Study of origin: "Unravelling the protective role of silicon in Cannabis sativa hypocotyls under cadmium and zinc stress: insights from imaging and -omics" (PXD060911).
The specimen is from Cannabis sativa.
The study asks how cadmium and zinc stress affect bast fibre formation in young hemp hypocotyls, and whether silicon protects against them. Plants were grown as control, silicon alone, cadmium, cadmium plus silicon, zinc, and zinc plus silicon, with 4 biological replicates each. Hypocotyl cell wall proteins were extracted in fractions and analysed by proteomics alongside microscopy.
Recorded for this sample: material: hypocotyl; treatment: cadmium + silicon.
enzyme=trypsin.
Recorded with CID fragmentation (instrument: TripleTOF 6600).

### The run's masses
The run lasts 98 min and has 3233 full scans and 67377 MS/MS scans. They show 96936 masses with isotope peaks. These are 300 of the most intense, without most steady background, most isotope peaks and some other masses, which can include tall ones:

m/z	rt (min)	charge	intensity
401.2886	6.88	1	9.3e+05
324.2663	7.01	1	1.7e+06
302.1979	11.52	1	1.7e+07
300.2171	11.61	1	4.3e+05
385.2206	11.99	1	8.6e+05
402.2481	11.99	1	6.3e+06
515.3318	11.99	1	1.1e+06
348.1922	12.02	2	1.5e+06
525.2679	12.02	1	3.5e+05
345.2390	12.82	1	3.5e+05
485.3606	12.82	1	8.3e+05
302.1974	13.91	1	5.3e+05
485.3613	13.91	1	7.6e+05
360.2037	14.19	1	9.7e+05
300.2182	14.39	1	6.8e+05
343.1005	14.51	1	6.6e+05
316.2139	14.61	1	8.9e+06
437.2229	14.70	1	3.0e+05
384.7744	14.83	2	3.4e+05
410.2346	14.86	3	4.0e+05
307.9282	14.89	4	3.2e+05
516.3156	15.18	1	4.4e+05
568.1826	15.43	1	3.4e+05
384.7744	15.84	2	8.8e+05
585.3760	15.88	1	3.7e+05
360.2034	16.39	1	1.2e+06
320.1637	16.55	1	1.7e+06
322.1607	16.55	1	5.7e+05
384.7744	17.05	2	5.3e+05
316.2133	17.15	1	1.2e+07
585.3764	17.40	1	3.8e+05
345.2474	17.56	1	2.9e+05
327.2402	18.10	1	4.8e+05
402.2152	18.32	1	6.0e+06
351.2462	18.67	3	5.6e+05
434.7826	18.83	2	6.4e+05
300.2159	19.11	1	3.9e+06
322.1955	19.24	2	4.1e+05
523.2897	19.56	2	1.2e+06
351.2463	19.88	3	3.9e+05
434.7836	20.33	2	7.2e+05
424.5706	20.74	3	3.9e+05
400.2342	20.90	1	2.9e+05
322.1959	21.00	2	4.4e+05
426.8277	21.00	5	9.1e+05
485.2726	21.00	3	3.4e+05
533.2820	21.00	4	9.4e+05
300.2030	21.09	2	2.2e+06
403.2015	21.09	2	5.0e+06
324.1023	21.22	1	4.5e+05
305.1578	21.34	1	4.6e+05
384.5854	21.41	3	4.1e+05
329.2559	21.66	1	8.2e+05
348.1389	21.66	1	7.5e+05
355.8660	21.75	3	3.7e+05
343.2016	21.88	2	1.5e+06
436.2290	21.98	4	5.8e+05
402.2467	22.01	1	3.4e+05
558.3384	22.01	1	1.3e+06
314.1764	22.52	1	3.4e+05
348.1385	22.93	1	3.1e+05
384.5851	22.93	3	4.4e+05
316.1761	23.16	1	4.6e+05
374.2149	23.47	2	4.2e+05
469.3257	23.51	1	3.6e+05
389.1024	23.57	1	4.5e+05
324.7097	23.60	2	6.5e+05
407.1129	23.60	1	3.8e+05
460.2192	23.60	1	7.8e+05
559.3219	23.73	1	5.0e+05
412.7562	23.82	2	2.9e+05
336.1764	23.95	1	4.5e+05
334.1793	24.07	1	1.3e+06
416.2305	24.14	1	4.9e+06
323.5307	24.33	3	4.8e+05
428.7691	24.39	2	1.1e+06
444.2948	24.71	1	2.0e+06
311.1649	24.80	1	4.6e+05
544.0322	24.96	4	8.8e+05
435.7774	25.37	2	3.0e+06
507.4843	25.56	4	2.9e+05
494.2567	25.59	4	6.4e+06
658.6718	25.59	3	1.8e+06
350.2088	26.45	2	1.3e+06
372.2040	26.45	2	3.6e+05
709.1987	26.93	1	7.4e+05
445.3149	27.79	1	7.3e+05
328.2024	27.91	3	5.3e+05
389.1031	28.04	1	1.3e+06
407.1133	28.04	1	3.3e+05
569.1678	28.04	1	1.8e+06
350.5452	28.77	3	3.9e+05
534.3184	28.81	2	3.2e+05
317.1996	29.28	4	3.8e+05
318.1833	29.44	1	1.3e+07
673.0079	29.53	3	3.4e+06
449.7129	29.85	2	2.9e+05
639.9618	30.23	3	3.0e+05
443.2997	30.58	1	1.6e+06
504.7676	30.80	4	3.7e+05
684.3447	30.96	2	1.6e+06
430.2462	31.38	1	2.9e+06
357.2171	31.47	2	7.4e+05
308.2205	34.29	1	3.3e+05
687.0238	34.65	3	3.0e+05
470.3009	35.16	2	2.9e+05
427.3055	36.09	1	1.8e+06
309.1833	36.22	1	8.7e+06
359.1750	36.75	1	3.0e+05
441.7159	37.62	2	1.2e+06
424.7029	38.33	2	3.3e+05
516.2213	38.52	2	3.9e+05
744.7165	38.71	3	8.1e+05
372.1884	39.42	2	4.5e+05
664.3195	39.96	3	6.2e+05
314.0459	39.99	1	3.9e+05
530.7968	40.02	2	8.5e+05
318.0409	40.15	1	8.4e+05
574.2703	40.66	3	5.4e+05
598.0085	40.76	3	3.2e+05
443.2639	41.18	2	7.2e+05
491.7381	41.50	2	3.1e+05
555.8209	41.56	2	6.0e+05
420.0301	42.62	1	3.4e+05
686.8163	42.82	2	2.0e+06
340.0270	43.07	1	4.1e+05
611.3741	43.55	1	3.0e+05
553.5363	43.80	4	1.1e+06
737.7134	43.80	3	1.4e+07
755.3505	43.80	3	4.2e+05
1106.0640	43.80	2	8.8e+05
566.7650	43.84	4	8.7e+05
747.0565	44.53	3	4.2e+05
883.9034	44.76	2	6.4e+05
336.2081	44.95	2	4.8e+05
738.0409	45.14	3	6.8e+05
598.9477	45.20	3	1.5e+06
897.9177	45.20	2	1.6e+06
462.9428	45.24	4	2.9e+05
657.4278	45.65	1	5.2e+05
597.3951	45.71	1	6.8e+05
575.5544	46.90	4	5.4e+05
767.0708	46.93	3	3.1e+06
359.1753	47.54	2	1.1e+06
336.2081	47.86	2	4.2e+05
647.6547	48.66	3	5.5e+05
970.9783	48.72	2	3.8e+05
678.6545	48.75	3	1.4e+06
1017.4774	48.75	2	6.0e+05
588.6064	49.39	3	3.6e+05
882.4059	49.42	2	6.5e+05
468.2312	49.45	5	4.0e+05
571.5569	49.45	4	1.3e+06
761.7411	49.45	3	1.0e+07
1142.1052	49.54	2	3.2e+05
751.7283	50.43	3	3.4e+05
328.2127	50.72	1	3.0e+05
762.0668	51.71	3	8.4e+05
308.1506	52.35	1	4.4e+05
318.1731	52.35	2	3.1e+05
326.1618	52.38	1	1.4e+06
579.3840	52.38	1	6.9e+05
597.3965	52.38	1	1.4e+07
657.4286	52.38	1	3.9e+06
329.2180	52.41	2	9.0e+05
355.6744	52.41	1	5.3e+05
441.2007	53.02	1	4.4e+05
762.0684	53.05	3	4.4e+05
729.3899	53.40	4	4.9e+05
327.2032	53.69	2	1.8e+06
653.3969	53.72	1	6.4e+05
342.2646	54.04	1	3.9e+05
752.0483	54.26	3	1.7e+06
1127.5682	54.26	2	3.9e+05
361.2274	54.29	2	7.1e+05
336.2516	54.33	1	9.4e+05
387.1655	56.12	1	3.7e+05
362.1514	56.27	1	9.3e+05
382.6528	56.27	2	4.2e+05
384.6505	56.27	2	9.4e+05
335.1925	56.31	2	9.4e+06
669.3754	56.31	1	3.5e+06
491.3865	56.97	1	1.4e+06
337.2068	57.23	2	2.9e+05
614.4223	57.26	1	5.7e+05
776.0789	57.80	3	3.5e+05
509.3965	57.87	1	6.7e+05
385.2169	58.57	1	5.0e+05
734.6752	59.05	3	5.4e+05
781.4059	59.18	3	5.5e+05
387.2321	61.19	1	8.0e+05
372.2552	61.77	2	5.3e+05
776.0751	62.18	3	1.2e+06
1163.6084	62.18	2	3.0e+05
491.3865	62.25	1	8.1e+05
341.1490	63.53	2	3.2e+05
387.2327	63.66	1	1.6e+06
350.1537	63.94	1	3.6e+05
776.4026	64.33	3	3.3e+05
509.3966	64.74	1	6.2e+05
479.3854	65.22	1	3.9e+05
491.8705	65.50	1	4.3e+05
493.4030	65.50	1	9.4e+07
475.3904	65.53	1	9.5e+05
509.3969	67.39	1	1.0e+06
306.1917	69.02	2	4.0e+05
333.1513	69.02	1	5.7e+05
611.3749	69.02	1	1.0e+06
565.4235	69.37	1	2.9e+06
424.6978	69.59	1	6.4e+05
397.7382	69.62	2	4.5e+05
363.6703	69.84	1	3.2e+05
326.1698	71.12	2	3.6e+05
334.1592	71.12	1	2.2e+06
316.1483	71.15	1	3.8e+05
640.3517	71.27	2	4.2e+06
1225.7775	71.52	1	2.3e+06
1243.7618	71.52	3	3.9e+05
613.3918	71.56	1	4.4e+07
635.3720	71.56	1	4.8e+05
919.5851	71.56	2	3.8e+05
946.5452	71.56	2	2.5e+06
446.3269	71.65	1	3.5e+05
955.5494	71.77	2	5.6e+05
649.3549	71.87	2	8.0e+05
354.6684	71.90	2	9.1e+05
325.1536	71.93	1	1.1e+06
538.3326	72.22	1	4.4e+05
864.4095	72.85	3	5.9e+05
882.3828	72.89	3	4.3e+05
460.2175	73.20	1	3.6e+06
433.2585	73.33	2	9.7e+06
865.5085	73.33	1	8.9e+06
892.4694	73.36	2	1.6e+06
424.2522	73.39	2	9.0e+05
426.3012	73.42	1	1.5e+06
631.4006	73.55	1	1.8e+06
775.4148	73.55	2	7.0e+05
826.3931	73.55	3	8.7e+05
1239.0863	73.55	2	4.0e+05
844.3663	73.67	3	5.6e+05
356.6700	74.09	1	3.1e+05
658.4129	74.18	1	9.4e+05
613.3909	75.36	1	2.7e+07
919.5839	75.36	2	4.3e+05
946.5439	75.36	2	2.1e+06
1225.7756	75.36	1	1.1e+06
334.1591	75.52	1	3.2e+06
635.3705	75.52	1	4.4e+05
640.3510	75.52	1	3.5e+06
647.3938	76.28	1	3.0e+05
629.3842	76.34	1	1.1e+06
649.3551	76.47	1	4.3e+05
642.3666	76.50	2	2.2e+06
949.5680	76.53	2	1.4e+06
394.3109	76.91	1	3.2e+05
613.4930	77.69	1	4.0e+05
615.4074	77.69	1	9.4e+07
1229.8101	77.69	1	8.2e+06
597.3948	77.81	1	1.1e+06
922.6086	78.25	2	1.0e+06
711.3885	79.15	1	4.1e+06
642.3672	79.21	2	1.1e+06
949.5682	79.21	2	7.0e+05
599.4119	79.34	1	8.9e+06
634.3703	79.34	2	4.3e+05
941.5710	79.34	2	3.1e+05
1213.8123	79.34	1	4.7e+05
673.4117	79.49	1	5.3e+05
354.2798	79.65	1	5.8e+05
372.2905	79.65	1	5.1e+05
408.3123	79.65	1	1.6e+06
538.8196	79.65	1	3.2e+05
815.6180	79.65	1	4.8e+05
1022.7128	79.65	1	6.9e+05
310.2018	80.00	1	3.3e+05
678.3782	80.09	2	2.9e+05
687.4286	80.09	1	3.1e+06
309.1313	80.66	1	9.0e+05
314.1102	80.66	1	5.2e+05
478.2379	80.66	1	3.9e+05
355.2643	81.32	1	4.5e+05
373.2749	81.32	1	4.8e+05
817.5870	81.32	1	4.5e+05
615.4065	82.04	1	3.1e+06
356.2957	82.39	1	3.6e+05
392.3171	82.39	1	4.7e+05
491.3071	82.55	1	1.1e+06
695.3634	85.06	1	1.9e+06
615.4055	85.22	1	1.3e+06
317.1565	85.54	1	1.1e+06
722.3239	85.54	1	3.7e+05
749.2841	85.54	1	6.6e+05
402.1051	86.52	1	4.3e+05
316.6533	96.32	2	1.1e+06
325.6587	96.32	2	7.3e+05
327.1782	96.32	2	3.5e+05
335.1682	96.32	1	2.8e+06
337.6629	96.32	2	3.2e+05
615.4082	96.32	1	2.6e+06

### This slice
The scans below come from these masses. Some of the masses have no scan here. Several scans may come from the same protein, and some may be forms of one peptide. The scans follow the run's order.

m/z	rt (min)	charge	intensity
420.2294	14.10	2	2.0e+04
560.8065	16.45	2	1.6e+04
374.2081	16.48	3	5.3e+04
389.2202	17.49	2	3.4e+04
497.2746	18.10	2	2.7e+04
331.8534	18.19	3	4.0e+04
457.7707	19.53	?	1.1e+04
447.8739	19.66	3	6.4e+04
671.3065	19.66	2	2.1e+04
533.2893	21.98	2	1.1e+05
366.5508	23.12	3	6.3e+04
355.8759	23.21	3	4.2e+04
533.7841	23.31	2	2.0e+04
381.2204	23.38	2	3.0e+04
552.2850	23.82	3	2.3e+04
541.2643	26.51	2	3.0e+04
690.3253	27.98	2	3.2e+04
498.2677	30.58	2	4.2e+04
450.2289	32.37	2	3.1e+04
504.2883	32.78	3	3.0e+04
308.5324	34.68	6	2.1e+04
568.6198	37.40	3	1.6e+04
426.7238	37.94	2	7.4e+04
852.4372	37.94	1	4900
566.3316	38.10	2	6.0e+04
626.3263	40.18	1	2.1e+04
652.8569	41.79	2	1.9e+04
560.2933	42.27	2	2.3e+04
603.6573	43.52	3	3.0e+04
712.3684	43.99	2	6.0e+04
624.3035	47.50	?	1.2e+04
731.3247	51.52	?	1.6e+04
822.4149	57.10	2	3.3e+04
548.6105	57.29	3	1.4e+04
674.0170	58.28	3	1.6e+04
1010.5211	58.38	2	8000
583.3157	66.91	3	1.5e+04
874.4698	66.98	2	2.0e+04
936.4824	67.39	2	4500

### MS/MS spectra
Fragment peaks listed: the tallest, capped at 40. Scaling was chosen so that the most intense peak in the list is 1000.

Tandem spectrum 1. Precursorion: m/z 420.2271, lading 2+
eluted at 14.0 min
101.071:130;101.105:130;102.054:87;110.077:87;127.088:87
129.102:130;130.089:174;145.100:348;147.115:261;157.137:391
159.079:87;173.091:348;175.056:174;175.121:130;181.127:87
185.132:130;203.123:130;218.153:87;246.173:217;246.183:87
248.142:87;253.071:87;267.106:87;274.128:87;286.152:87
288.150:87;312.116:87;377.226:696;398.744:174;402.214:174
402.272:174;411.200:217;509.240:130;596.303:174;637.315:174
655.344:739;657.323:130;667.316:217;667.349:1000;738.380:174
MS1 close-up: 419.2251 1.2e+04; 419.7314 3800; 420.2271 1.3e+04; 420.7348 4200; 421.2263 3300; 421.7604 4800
Suggested sequence: TAASGFSAK (high)
From: Inhibitor I9 domain-containing protein (A0A803QNV8)
Labelled peaks:
129.102	y1-H2O
130.089	y1-NH3
145.100	a2
147.115	y1
173.091	b2
218.153	y2
596.303	y6
667.349	y7
738.380	y8

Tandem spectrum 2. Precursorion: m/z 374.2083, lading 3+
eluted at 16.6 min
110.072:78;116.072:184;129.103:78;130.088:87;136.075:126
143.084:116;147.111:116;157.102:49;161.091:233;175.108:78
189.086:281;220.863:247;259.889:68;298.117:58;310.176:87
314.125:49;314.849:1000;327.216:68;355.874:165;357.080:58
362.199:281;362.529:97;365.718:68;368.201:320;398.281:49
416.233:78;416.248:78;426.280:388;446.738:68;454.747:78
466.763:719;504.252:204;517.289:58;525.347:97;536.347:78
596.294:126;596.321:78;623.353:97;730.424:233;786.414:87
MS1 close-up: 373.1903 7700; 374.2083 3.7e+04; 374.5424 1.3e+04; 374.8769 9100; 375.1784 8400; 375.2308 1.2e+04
Suggested sequence: STTTGHLIYK (very high)
From: Tr-type G domain-containing protein (A0A803PWK6)
Labelled peaks:
110.072	immonium H
129.103	y1-H2O
130.088	y1-NH3
136.075	immonium Y
147.111	y1
161.091	a2
189.086	b2
310.176	y2
365.718	y6(2+)
368.201	prec-H2O(3+)
416.233	y7(2+)
466.763	y8(2+)
517.289	y9(2+)
536.347	y4
730.424	y6

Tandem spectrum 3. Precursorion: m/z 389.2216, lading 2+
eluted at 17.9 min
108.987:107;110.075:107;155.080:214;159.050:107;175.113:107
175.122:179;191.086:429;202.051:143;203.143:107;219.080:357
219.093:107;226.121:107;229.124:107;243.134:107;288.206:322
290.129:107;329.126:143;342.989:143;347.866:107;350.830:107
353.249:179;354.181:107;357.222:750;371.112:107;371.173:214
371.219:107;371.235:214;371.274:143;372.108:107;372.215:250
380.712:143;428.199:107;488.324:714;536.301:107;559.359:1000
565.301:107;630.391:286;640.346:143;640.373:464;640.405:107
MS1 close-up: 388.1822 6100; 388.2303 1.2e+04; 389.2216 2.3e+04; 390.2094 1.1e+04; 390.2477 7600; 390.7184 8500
Suggested sequence: M[Oxidation]AASLLR (low) / M[Oxidation]AASILR (low) / M[Oxidation]AASLIR (very low)
These differ only by I and L, which have the same mass.
From: Peroxidase (G4B88_021166, A0A7J6HXG1)
Labelled peaks, assuming the first:
175.122	y1
191.086	a2
219.080	b2
226.121	b3-CH4SO
288.206	y2
357.222	prec-CH4SO(2+)
380.712	prec-NH3(2+)
488.324	y4
559.359	y5
630.391	y6

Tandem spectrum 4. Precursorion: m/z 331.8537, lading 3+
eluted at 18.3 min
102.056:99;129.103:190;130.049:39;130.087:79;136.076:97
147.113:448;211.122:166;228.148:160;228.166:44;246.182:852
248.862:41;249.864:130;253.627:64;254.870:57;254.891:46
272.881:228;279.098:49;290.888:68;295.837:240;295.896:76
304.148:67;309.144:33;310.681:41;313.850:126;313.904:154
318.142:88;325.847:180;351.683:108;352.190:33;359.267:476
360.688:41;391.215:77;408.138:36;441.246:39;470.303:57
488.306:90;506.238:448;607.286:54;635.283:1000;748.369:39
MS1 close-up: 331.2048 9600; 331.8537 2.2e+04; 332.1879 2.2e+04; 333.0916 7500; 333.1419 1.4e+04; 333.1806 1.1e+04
Suggested sequence: ARYDEIVK (very high)
From: Tr-type G domain-containing protein (A0A803PWK6)
Labelled peaks:
102.056	immonium E
129.103	y1-H2O
130.087	y1-NH3
136.076	immonium Y
147.113	y1
211.122	b2-NH3
228.148	b2
246.182	y2
253.627	b4(2+)
279.098	int YD
318.142	b5(2+)
325.847	prec-H2O(3+)
359.267	y3
391.215	b3
470.303	y4-H2O
488.306	y4
506.238	b4
607.286	a5
635.283	b5
748.369	b6

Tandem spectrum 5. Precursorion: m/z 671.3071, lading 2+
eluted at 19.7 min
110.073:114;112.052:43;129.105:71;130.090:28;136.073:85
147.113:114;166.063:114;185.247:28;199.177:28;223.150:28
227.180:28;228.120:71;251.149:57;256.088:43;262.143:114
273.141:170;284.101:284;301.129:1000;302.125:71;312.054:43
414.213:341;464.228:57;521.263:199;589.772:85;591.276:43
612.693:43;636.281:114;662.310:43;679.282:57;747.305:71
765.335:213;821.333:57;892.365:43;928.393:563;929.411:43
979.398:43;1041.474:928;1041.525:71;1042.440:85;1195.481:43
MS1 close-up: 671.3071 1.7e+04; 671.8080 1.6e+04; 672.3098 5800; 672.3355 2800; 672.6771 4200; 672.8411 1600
Suggested sequence: YHLYEDGTTDK (very high)
From: Uncharacterized protein (G4B88_002818, A0A7J6ECV9)
Labelled peaks:
110.073	immonium H
136.073	immonium Y
147.113	y1
251.149	int HL
262.143	y2
301.129	b2
414.213	b3
464.228	y4
521.263	y5
589.772	y10(2+)
636.281	y6
747.305	y7-H2O
765.335	y7
821.333	b6
928.393	y8
979.398	b8
1041.474	y9
1195.481	b10

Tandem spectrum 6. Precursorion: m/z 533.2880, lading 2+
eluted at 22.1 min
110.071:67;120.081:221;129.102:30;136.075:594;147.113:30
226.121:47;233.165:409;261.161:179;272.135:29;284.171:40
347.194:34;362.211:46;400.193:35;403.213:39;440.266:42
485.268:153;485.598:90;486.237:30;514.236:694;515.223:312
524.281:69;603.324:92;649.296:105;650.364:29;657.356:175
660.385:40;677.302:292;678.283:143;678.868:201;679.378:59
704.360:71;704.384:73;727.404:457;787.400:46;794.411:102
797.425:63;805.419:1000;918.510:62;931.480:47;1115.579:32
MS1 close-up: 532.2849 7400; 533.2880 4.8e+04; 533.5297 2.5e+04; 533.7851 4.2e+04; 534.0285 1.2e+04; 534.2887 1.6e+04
Suggested sequence: FLTTYGVHK (high)
From: Uncharacterized protein (G4B88_002818, A0A7J6ECV9)
Labelled peaks:
110.071	immonium H
120.081	immonium F
129.102	y1-H2O
136.075	immonium Y
147.113	y1
233.165	a2
261.161	b2
284.171	y2
362.211	b3
403.213	y7(2+)
440.266	y4
524.281	prec-H2O(2+)
603.324	y5
704.384	y6
787.400	y7-H2O
805.419	y7
918.510	y8

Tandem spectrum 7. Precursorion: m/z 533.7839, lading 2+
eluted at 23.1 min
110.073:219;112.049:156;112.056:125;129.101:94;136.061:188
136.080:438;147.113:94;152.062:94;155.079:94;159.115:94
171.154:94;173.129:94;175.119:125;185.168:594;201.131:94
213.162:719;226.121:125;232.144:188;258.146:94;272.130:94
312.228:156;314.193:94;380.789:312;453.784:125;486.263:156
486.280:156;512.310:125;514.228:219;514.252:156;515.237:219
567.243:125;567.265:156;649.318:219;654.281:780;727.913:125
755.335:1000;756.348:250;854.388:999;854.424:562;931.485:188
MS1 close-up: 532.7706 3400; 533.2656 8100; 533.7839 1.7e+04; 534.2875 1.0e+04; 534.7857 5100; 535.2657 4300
Suggested sequence: LVVTSGYDGR (very high)
From: Expansin-like A2 (LOC115702055, A0A803NQX9)
Labelled peaks:
175.119	y1
185.168	a2
213.162	b2
232.144	y2
312.228	b3
567.243	y5
654.281	y6
755.335	y7
854.388	y8

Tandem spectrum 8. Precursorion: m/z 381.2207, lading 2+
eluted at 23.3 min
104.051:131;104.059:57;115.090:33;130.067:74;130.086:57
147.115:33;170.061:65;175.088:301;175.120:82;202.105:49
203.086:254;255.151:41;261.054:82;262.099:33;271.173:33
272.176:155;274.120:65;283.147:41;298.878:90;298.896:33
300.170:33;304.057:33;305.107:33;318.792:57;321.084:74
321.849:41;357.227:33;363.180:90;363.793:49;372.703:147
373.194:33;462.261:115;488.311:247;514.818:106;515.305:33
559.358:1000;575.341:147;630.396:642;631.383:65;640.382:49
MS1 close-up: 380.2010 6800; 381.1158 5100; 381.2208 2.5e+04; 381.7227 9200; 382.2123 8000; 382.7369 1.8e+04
Suggested sequence: MAASLLR (very low) / MAASILR (very low) / MAASLIR (very low)
These differ only by I and L, which have the same mass.
From: Peroxidase (G4B88_021166, A0A7J6HXG1)
Labelled peaks, assuming the first:
104.051	immonium M
175.088	a2
175.120	y1
203.086	b2
271.173	y2-NH3
274.120	b3
372.703	prec-NH3(2+)
488.311	y4
559.358	y5
630.396	y6

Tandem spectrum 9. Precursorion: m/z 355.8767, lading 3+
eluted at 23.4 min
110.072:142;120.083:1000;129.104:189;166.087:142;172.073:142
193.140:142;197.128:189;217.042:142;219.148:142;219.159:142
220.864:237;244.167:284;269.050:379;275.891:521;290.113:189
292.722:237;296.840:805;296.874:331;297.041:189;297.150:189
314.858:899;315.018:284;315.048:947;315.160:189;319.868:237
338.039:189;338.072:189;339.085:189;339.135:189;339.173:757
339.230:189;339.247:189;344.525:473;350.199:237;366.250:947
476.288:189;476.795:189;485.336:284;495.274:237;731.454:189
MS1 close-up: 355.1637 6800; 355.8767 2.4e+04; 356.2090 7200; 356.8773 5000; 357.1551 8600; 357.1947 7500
Suggested sequence: NGYFVIKPK (high)
From: Uncharacterized protein (G4B88_002818, A0A7J6ECV9)
Labelled peaks:
120.083	immonium F
129.104	y1-H2O
172.073	b2
244.167	y2
350.199	prec-NH3(3+)
366.250	y6(2+)
476.288	y8(2+)
485.336	y4

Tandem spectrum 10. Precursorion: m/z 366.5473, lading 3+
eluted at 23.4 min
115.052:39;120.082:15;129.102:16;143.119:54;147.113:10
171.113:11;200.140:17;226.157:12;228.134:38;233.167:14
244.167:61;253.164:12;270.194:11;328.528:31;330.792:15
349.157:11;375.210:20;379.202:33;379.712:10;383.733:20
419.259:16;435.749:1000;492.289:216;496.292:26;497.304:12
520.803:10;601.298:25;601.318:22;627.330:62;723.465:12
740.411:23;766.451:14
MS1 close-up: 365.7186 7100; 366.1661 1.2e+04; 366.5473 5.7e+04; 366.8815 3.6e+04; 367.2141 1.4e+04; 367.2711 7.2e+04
Suggested sequence: GGILRPEMPK (very high)
From: Uncharacterized protein (G4B88_002818, A0A7J6ECV9)
Labelled peaks:
115.052	b2
129.102	y1-H2O
143.119	int GI-CO
147.113	y1
171.113	int GI
200.140	a3
226.157	y2-H2O
228.134	b3
244.167	y2
270.194	int LR
328.528	y8(3+)
375.210	y3
379.202	y6(2+)
435.749	y7(2+)
492.289	y8(2+)
496.292	int LRPE
520.803	y9(2+)
601.298	y5

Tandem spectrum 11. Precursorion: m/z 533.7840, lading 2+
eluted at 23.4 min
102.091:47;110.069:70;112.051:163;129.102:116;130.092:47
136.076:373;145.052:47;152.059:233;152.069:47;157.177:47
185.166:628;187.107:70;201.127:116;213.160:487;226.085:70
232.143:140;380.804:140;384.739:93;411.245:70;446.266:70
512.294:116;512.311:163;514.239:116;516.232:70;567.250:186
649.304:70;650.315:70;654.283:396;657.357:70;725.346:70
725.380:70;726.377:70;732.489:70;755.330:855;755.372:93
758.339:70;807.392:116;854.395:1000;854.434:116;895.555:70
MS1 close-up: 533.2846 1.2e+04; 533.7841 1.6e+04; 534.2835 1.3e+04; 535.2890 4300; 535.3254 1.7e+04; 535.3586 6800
Same precursor as scan 7 and at about the same time. Shared peaks include that scan's b2, y2, y5, y6, y7 and y8.
Suggested sequence: LVVTSGYDGR (very high)
From: Expansin-like A2 (LOC115702055, A0A803NQX9)
Labelled peaks:
136.076	immonium Y
185.166	a2
213.160	b2
232.143	y2
567.250	y5
654.283	y6
755.330	y7
854.395	y8

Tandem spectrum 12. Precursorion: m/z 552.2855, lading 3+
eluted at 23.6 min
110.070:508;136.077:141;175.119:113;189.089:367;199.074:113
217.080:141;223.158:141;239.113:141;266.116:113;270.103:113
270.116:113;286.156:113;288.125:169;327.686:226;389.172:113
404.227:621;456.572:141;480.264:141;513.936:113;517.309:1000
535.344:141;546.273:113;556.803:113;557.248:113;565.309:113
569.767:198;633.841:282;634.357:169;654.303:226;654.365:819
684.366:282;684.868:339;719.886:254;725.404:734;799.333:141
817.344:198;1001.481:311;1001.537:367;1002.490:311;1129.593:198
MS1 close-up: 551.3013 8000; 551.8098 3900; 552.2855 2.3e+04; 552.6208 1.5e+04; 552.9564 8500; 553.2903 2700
Suggested sequence: DTATHQYIAHITQR (very high)
From: Peptidase A1 domain-containing protein (G4B88_008341, A0A7J6G7A7)
Labelled peaks:
110.070	immonium H
136.077	immonium Y
175.119	y1
189.089	a2
199.074	b2-H2O
217.080	b2
239.113	int TH
270.103	b3-H2O
286.156	y2-NH3
327.686	y5(2+)
389.172	b4
404.227	y3
513.936	y13(3+)
517.309	y4
546.273	prec-H2O(3+)
556.803	y9-NH3(2+)
565.309	y9(2+)
569.767	b10(2+)
633.841	y10(2+)
654.365	y5
684.366	y11(2+)
684.868	y11(2+) iso1
719.886	y12(2+)
725.404	y6
799.333	b7-H2O
817.344	b7
1001.481	b9
1001.537	y8
1002.490	b9 iso1
1129.593	y9

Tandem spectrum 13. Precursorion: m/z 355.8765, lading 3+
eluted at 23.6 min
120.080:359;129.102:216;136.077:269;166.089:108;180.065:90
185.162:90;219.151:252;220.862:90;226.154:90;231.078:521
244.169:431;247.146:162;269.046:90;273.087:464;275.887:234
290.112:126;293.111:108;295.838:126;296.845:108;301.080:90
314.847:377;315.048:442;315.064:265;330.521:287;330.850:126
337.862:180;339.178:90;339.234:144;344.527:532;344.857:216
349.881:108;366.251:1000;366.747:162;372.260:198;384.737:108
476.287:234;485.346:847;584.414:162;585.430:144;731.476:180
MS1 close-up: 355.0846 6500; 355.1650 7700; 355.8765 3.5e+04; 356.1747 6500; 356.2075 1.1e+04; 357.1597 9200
Same precursor as scan 9 and at about the same time. The peaks in common include that scan's y2, y4, y6(2+) and y8(2+).
Suggested sequence: NGYFVIKPK (very high)
From: Uncharacterized protein (G4B88_002818, A0A7J6ECV9)
Labelled peaks:
120.080	immonium F
129.102	y1-H2O
136.077	immonium Y
226.154	y2-H2O
244.169	y2
366.251	y6(2+)
372.260	y3
476.287	y8(2+)
485.346	y4
584.414	y5
731.476	y6

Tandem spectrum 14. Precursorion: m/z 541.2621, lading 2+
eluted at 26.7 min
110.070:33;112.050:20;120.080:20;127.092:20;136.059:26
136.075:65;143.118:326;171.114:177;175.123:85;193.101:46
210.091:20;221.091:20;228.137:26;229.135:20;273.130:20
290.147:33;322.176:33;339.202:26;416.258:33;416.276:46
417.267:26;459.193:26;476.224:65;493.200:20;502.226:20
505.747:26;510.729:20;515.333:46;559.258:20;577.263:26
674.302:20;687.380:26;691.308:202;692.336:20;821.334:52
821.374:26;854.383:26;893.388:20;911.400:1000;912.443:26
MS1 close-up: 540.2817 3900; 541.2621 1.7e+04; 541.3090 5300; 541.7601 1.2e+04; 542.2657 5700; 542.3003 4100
Suggested sequence: AVGYNTWDR (very high)
From: Acid phosphatase (F8388_023985, A0A7J6EUM8)
Labelled peaks:
136.075	immonium Y
143.118	a2
171.114	b2
221.091	int GY
228.137	b3
290.147	y2
459.193	y3-NH3
476.224	y3
505.747	y8(2+)
559.258	y4-H2O
577.263	y4
674.302	y5-NH3
691.308	y5
854.383	y6
893.388	y7-H2O
911.400	y7

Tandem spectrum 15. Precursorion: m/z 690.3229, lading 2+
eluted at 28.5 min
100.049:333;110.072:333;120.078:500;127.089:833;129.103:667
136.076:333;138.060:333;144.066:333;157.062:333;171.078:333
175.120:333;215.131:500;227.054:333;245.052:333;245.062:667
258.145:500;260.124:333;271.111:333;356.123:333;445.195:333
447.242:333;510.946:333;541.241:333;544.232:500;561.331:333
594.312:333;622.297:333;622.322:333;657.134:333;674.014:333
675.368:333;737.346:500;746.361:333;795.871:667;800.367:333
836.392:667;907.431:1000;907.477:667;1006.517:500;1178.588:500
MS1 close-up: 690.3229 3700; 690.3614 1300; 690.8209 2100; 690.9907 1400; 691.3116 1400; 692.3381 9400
Suggested sequence: SNGDVAVDFYHR (very high)
From: Uncharacterized protein (LOC115725002, A0A803Q8A1)
Labelled peaks:
110.072	immonium H
120.078	immonium F
136.076	immonium Y
175.120	y1
356.123	b4-H2O
544.232	b6
622.297	y4
737.346	y5
836.392	y6
907.431	y7
1006.517	y8

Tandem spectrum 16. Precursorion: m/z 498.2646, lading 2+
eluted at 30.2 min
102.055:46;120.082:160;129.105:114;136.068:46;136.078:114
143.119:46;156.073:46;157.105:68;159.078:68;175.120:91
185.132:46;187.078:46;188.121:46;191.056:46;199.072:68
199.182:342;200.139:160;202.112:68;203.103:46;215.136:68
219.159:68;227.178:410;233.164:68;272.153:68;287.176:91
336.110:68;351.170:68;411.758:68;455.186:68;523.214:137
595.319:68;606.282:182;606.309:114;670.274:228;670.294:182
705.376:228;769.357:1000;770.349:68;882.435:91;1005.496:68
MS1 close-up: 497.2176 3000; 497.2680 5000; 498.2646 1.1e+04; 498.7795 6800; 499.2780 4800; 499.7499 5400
Suggested sequence: IIVFGDM[Oxidation]GK (high)
From: Purple acid phosphatase (G4B88_017978, A0A7J6HK93)
Labelled peaks:
120.082	immonium F
199.182	a2
227.178	b2
351.170	y3
523.214	y5
670.294	y6
769.357	y7
882.435	y8

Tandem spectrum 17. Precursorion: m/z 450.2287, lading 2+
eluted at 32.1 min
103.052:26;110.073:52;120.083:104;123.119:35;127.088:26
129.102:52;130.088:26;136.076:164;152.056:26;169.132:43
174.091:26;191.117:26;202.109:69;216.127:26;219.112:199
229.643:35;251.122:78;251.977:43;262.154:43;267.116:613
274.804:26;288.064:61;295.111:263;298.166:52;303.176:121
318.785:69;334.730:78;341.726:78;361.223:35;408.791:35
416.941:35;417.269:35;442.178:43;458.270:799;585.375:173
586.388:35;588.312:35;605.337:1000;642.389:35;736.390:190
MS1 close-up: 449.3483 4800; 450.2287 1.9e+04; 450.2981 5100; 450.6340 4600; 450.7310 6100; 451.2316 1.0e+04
Suggested sequence: YMFPVSR (high)
From: Uncharacterized protein (LOC115714370, A0A803PES2)
Labelled peaks:
120.083	immonium F
136.076	immonium Y
229.643	y4(2+)
262.154	y2
267.116	a2
295.111	b2
303.176	y5(2+)
361.223	y3
442.178	b3
458.270	y4
588.312	y5-NH3
605.337	y5
736.390	y6

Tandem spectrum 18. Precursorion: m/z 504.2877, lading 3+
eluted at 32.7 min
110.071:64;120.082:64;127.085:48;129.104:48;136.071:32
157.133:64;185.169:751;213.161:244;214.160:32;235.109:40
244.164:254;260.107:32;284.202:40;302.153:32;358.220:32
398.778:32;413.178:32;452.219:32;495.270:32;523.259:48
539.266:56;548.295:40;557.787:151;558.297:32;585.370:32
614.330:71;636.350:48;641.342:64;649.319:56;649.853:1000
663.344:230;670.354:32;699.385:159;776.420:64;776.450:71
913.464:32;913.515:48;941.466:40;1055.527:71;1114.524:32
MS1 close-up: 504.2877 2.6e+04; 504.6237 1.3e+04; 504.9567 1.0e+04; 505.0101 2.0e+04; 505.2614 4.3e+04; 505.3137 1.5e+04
Suggested sequence: LVAISNHISFANPK (very high)
From: Purple acid phosphatase (G4B88_017978, A0A7J6HK93)
Labelled peaks:
110.071	immonium H
120.082	immonium F
129.104	y1-H2O
213.161	b2
235.109	int SF
244.164	y2
284.202	b3
557.787	y10(2+)
614.330	y11(2+)
641.342	y12-NH3(2+)
649.853	y12(2+)
663.344	y6
699.385	y13(2+)
776.420	y7

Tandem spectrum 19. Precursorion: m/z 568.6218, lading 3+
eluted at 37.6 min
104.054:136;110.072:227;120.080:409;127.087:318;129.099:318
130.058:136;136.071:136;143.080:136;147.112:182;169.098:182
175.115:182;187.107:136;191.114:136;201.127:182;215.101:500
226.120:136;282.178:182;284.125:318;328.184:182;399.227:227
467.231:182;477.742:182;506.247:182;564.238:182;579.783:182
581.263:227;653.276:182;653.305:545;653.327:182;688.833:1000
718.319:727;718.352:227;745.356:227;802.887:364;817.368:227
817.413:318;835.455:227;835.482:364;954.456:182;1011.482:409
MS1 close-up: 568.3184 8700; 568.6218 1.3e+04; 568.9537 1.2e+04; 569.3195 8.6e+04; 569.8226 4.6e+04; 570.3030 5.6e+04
Suggested sequence: VDIAFFGHVHNYER (very high)
From: Purple acid phosphatase (G4B88_017978, A0A7J6HK93)
Labelled peaks:
110.072	immonium H
120.080	immonium F
187.107	a2
215.101	b2
328.184	b3
399.227	b4
467.231	y3
506.247	y8(2+)
564.238	y4-NH3
579.783	y9(2+)
581.263	y4
653.305	y10(2+)
688.833	y11(2+)
718.319	y5
745.356	y12(2+)
802.887	y13(2+)
954.456	y7
1011.482	y8

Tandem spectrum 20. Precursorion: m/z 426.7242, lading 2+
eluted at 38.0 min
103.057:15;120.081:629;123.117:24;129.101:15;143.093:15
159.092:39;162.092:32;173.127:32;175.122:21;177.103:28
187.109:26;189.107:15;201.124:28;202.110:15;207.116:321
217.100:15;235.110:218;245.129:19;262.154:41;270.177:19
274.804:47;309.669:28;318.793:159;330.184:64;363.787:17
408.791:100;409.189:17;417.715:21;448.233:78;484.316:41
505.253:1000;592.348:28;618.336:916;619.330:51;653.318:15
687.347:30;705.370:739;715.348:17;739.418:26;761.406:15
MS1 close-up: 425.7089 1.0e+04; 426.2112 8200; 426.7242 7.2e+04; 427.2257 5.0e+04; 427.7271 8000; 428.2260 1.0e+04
Suggested sequence: FSIGWSR (high)
From: Uncharacterized protein (LOC115725002, A0A803Q8A1)
Labelled peaks:
120.081	immonium F
159.092	immonium W
173.127	int SI-CO
201.124	int SI
207.116	a2
217.100	b2-H2O
235.110	b2
245.129	y2-NH3
262.154	y2
309.669	y5(2+)
330.184	b3-H2O
417.715	prec-H2O(2+)
448.233	y3
505.253	y4
618.336	y5
687.347	y6-H2O
705.370	y6

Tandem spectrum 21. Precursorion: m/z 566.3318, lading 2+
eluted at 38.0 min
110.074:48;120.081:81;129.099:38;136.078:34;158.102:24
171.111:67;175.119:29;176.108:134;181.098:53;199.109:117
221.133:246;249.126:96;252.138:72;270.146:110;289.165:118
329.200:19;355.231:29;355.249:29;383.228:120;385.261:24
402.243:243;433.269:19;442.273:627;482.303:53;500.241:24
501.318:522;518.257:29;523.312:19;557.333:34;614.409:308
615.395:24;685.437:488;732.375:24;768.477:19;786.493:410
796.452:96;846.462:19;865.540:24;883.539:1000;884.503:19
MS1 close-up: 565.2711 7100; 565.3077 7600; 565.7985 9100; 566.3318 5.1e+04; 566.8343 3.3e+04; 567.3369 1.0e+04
Suggested sequence: FTPTAIVIGGR (very high)
From: Peptidase A1 domain-containing protein (G4B88_008341, A0A7J6G7A7)
Labelled peaks:
120.081	immonium F
175.119	y1
181.098	int TP-H2O
199.109	int TP
221.133	a2
249.126	b2
252.138	int PTA-H2O
270.146	int PTA
289.165	y3
383.228	int PTAI
402.243	y4
433.269	y9-H2O(2+)
442.273	y9(2+)
482.303	int PTAIV
500.241	b5-H2O
501.318	y5
518.257	b5
557.333	prec-H2O(2+)
614.409	y6
685.437	y7
768.477	y8-H2O
786.493	y8
865.540	y9-H2O
883.539	y9

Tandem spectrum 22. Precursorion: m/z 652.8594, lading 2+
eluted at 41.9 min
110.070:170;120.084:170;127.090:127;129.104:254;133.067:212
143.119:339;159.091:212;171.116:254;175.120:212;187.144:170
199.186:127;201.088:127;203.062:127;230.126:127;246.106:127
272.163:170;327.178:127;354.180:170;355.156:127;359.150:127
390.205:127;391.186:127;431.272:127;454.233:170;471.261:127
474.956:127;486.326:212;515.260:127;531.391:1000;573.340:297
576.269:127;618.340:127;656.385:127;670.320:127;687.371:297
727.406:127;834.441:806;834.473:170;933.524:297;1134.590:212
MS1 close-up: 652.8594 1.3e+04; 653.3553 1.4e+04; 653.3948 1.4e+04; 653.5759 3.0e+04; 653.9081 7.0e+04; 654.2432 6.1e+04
Suggested sequence: GLSNVFNAAGLNK (high)
From: Uncharacterized protein (LOC115714370, A0A803PES2)
Labelled peaks:
120.084	immonium F
129.104	y1-H2O
143.119	a2
171.116	b2
354.180	b4-H2O
355.156	b4-NH3
431.272	y4
454.233	b5-NH3
471.261	b5
573.340	y6
618.340	b6
687.371	y7
834.441	y8
933.524	y9
1134.590	y11

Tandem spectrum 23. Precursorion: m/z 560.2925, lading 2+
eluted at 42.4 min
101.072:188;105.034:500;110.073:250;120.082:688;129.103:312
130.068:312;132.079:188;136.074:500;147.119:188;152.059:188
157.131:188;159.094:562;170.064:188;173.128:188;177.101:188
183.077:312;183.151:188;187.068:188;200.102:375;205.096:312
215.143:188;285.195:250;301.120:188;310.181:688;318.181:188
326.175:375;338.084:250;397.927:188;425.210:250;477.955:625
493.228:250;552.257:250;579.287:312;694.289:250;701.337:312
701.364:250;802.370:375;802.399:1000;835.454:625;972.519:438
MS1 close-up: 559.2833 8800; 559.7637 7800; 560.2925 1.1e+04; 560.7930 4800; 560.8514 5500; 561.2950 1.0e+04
Suggested sequence: FGITYIDYK (very high)
From: Uncharacterized protein (LOC115725002, A0A803Q8A1)
Labelled peaks:
120.082	immonium F
129.103	y1-H2O
136.074	immonium Y
177.101	a2
205.096	b2
310.181	y2
318.181	b3
425.210	y3
493.228	int TYID
701.337	y5
802.399	y6
972.519	y8

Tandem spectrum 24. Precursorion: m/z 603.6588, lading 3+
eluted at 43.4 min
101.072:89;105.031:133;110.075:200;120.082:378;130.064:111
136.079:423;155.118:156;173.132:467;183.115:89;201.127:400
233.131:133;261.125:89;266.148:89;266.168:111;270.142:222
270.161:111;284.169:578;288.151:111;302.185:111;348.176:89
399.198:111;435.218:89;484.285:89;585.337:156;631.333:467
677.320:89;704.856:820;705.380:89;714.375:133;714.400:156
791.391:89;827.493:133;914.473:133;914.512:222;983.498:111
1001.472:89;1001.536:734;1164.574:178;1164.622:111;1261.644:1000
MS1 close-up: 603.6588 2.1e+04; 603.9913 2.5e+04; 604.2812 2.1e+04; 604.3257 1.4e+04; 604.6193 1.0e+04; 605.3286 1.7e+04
Suggested sequence: ISTVFPYSSLETSIHK (very high)
From: Peptidase A1 domain-containing protein (G4B88_008341, A0A7J6G7A7)
Labelled peaks:
120.082	immonium F
173.132	a2
183.115	b2-H2O
201.127	b2
261.125	int PY
284.169	y2
484.285	y4
585.337	y5
631.333	y11(2+)
677.320	int PYSSLE
704.856	y12(2+)
714.375	y6
914.512	y8
983.498	y9-H2O
1001.536	y9
1164.574	y10
1261.644	y11

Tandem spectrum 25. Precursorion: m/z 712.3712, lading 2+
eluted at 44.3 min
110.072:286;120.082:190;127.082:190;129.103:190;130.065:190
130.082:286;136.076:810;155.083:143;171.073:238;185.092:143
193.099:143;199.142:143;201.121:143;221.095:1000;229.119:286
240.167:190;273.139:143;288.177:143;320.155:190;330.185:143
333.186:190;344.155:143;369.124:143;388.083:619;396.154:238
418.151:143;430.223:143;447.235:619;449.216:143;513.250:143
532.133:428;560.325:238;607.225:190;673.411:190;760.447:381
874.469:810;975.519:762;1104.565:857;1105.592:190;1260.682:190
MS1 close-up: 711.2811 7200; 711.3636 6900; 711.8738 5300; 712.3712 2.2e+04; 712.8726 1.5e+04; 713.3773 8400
Suggested sequence: YGVETNSIINWK (very high)
From: Acid phosphatase (F8388_023985, A0A7J6EUM8)
Labelled peaks:
129.103	y1-H2O
136.076	immonium Y
193.099	a2
221.095	b2
229.119	int VE
320.155	b3
333.186	y2
447.235	y3
560.325	y4
673.411	y5
760.447	y6
874.469	y7
975.519	y8
1104.565	y9
1260.682	y11

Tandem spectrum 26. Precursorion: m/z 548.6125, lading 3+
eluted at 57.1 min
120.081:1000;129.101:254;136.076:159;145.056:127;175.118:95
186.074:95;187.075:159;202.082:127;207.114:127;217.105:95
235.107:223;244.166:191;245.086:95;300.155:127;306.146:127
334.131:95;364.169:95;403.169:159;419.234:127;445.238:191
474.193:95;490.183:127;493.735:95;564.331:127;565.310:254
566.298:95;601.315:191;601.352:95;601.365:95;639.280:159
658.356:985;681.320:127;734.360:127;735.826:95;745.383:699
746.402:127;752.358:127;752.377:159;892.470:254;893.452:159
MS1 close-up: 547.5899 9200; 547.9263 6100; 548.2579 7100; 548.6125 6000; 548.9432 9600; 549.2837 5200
Suggested sequence: ADFSFALFSGGVSNPK (high)
From: Purple acid phosphatase (G4B88_017978, A0A7J6HK93)
Labelled peaks:
120.081	immonium F
129.101	y1-H2O
187.075	b2
202.082	int SN
207.114	int FS-CO
235.107	int FS
244.166	y2
306.146	a3
445.238	y4
639.280	b6
658.356	y7
734.360	b7-H2O
745.383	y8
752.358	b7
892.470	y9

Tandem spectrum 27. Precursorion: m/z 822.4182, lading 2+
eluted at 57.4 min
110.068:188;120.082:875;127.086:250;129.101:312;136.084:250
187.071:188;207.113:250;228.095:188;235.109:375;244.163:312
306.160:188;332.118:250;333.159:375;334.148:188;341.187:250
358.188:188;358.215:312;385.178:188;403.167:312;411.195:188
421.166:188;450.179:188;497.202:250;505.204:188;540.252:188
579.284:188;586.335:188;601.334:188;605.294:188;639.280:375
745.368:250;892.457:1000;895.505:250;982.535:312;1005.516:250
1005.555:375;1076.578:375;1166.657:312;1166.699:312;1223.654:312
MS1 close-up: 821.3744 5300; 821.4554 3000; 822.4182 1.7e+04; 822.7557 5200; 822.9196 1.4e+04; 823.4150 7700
The same neutral mass as scan 26, in a different charge state and at about the same time. Shared peaks include that scan's b2, b6, y2 and y9.
Suggested sequence: ADFSFALFSGGVSNPK (very high)
From: Purple acid phosphatase (G4B88_017978, A0A7J6HK93)
Labelled peaks:
120.082	immonium F
129.101	y1-H2O
187.071	b2
207.113	int FS-CO
235.109	int FS
244.163	y2
341.187	y3-NH3
358.215	y3
403.167	b4-H2O
421.166	b4
497.202	int DFSF
601.334	y6
639.280	b6
892.457	y9
1005.555	y10
1076.578	y11
1223.654	y12

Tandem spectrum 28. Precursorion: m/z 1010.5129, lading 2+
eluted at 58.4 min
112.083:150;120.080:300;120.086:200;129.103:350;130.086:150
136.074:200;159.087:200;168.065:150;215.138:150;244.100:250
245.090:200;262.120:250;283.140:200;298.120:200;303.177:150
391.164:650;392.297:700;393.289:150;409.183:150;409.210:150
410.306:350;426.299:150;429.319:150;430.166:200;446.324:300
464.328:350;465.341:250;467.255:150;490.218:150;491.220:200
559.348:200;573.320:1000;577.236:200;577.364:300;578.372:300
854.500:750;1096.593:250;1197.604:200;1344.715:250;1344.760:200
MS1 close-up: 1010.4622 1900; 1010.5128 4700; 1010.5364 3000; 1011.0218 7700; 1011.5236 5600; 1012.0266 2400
Suggested sequence: FNEWVFTGNAPALPESLK (high)
From: Acid phosphatase (F8388_023985, A0A7J6EUM8)
Labelled peaks:
120.080	immonium F
129.103	y1-H2O
130.086	y1-NH3
245.090	b2-NH3
262.120	b2
283.140	int NAP
391.164	b3
573.320	y5
577.236	b4
854.500	y8
1096.593	y11
1344.715	y13

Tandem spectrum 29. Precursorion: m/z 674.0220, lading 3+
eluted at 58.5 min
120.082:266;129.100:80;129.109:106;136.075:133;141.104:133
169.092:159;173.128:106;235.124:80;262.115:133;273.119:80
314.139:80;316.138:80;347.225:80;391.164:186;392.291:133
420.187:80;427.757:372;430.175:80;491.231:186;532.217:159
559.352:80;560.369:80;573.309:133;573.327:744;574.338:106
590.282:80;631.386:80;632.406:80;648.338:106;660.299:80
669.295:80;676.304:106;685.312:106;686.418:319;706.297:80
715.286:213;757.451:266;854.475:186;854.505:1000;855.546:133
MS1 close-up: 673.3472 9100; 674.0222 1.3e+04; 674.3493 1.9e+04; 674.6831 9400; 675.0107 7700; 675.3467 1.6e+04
Same neutral mass as scan 28, at another charge and at about the same time. The peaks in common include scan 28's b2, b3, y5 and y8.
Suggested sequence: FNEWVFTGNAPALPESLK (high)
From: Acid phosphatase (F8388_023985, A0A7J6EUM8)
Labelled peaks:
120.082	immonium F
262.115	b2
273.119	int TGN
314.139	int PES
347.225	y3
391.164	b3
427.757	y8(2+)
430.175	int NEW
573.327	y5
676.304	b5
686.418	y6
757.451	y7
854.505	y8

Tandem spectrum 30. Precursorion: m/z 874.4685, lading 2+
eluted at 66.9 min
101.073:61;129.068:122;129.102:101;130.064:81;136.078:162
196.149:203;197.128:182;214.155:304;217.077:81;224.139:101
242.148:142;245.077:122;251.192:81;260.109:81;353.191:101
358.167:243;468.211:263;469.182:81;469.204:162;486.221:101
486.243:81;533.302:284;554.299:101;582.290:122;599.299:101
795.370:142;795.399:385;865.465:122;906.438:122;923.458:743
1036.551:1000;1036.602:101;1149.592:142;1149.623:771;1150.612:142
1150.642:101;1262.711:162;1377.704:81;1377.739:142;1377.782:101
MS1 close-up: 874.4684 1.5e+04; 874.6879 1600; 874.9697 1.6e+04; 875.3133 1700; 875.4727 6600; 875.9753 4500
Suggested sequence: QIEDILLQFDLASSR (very high)
From: Peptidase A1 domain-containing protein (G4B88_008341, A0A7J6G7A7)
Labelled peaks:
214.155	a2
224.139	b2-H2O
242.148	b2
245.077	int ED
468.211	b4-H2O
486.221	b4
533.302	y5
599.299	b5
795.399	y7
865.465	prec-H2O(2+)
906.438	y8-NH3
923.458	y8
1036.551	y9
1149.623	y10
1262.711	y11
1377.739	y12

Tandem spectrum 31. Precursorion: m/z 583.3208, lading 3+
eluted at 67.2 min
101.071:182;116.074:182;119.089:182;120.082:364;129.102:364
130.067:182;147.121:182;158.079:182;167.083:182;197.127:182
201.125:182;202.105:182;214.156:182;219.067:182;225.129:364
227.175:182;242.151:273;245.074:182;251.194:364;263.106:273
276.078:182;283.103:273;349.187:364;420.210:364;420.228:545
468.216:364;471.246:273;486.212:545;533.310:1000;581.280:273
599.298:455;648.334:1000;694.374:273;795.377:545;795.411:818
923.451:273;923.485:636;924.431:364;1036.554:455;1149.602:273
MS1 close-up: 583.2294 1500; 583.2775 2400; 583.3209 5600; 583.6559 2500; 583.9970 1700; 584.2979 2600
Same neutral mass as scan 30, in a different charge state and at about the same time. The peaks in common include that scan's b2, b4, b5, y5, y7, y8 and y9.
Suggested sequence: QIEDILLQFDLASSR (very high)
From: Peptidase A1 domain-containing protein (G4B88_008341, A0A7J6G7A7)
Labelled peaks:
101.071	a1
120.082	immonium F
202.105	y4-NH3(2+)
214.156	a2
225.129	b2-NH3
227.175	int IL
242.151	b2
263.106	int FD
349.187	y3
420.228	y4
468.216	b4-H2O
471.246	int IEDI
486.212	b4
533.310	y5
599.298	b5
648.334	y6
694.374	b6-H2O
795.411	y7
923.451	y8
1036.554	y9

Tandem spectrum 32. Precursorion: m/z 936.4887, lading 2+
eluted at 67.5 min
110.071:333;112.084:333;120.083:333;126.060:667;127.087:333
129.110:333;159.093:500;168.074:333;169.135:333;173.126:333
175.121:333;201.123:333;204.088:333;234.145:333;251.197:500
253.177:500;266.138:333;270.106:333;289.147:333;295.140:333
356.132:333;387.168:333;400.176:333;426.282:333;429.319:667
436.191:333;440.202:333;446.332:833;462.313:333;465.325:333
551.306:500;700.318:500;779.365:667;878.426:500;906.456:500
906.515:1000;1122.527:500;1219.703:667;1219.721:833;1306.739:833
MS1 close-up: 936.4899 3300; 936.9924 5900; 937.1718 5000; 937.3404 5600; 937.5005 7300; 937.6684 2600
Suggested sequence: SLSDYSSLIPVWSVYR (high)
From: Purple acid phosphatase (G4B88_017978, A0A7J6HK93)
Labelled peaks:
159.093	immonium W
173.126	a2
175.121	y1
201.123	b2
1219.703	y10
1306.739	y11

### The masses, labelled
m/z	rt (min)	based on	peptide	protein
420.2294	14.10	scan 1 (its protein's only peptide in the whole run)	TAASGFSAK	Inhibitor I9 domain-containing protein (A0A803QNV8) (rests on one peptide)
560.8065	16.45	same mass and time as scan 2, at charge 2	STTTGHLIYK	Tr-type G domain-containing protein (A0A803PWK6)
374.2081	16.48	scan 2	STTTGHLIYK	Tr-type G domain-containing protein (A0A803PWK6)
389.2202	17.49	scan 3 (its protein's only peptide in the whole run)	M[Oxidation]AASLLR (I or L uncertain)	Peroxidase (A0A7J6HXG1) (rests on one peptide)
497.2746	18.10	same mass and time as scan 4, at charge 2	ARYDEIVK	Tr-type G domain-containing protein (A0A803PWK6)
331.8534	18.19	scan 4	ARYDEIVK	Tr-type G domain-containing protein (A0A803PWK6)
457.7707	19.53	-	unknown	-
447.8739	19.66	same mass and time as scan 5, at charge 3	YHLYEDGTTDK	Uncharacterized protein (A0A7J6ECV9)
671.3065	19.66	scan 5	YHLYEDGTTDK	Uncharacterized protein (A0A7J6ECV9)
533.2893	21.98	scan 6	FLTTYGVHK	Uncharacterized protein (A0A7J6ECV9)
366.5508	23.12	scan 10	GGILRPEMPK	Uncharacterized protein (A0A7J6ECV9)
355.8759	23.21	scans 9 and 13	NGYFVIKPK	Uncharacterized protein (A0A7J6ECV9)
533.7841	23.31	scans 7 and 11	LVVTSGYDGR	Expansin-like A2 (A0A803NQX9)
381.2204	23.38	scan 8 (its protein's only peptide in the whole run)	MAASLLR (I or L uncertain)	Peroxidase (A0A7J6HXG1) (rests on one peptide)
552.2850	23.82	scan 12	DTATHQYIAHITQR	Peptidase A1 domain-containing protein (A0A7J6G7A7)
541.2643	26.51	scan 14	AVGYNTWDR	Acid phosphatase (A0A7J6EUM8)
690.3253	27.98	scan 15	SNGDVAVDFYHR	Uncharacterized protein (A0A803Q8A1)
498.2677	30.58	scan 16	IIVFGDM[Oxidation]GK	Purple acid phosphatase (A0A7J6HK93)
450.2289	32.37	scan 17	YMFPVSR	Uncharacterized protein (A0A803PES2)
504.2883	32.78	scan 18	LVAISNHISFANPK	Purple acid phosphatase (A0A7J6HK93)
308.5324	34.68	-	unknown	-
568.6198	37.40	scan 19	VDIAFFGHVHNYER	Purple acid phosphatase (A0A7J6HK93)
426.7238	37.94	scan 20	FSIGWSR	Uncharacterized protein (A0A803Q8A1)
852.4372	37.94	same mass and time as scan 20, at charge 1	FSIGWSR	Uncharacterized protein (A0A803Q8A1)
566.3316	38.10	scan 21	FTPTAIVIGGR	Peptidase A1 domain-containing protein (A0A7J6G7A7)
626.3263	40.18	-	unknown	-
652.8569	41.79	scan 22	GLSNVFNAAGLNK	Uncharacterized protein (A0A803PES2)
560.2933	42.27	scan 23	FGITYIDYK	Uncharacterized protein (A0A803Q8A1)
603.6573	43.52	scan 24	ISTVFPYSSLETSIHK	Peptidase A1 domain-containing protein (A0A7J6G7A7)
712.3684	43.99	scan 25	YGVETNSIINWK	Acid phosphatase (A0A7J6EUM8)
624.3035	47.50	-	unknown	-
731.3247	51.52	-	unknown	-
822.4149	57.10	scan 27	ADFSFALFSGGVSNPK	Purple acid phosphatase (A0A7J6HK93)
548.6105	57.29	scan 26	ADFSFALFSGGVSNPK	Purple acid phosphatase (A0A7J6HK93)
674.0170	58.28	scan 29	FNEWVFTGNAPALPESLK	Acid phosphatase (A0A7J6EUM8)
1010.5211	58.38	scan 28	FNEWVFTGNAPALPESLK	Acid phosphatase (A0A7J6EUM8)
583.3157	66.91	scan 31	QIEDILLQFDLASSR	Peptidase A1 domain-containing protein (A0A7J6G7A7)
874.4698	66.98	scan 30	QIEDILLQFDLASSR	Peptidase A1 domain-containing protein (A0A7J6G7A7)
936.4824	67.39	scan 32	SLSDYSSLIPVWSVYR	Purple acid phosphatase (A0A7J6HK93)

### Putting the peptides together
- Scans 2 and 4: 2 peptides of Tr-type G domain-containing protein (A0A803PWK6). These scans cover residues 21-30 and 158-165 of its 658 residues.
- Scans 5, 6, 9, 10 and 13: 4 peptides of Uncharacterized protein (G4B88_002818, A0A7J6ECV9). These scans cover residues 228-256 and 281-290 of its 314 residues.
- Scans 12, 21, 24, 30 and 31: 4 peptides of Peptidase A1 domain-containing protein (G4B88_008341, A0A7J6G7A7). These scans cover residues 41-54, 391-416 and 679-694 of its 1165 residues.
- Scans 14, 25, 28 and 29: 3 peptides of Acid phosphatase (F8388_023985, A0A7J6EUM8). These scans cover residues 143-160, 192-200 and 297-308 of its 506 residues.
- Scans 15, 20 and 23: 3 peptides of Uncharacterized protein (LOC115725002, A0A803Q8A1). These scans cover residues 82-93, 111-117 and 480-488 of its 508 residues.
- Scans 16, 18, 19, 26, 27 and 32: 5 peptides of Purple acid phosphatase (G4B88_017978, A0A7J6HK93). These scans cover residues 155-184, 307-315, 509-522 and 557-572 of its 1270 residues.
- Scans 17 and 22: 2 peptides of Uncharacterized protein (LOC115714370, A0A803PES2). These scans cover residues 183-202 of its 414 residues.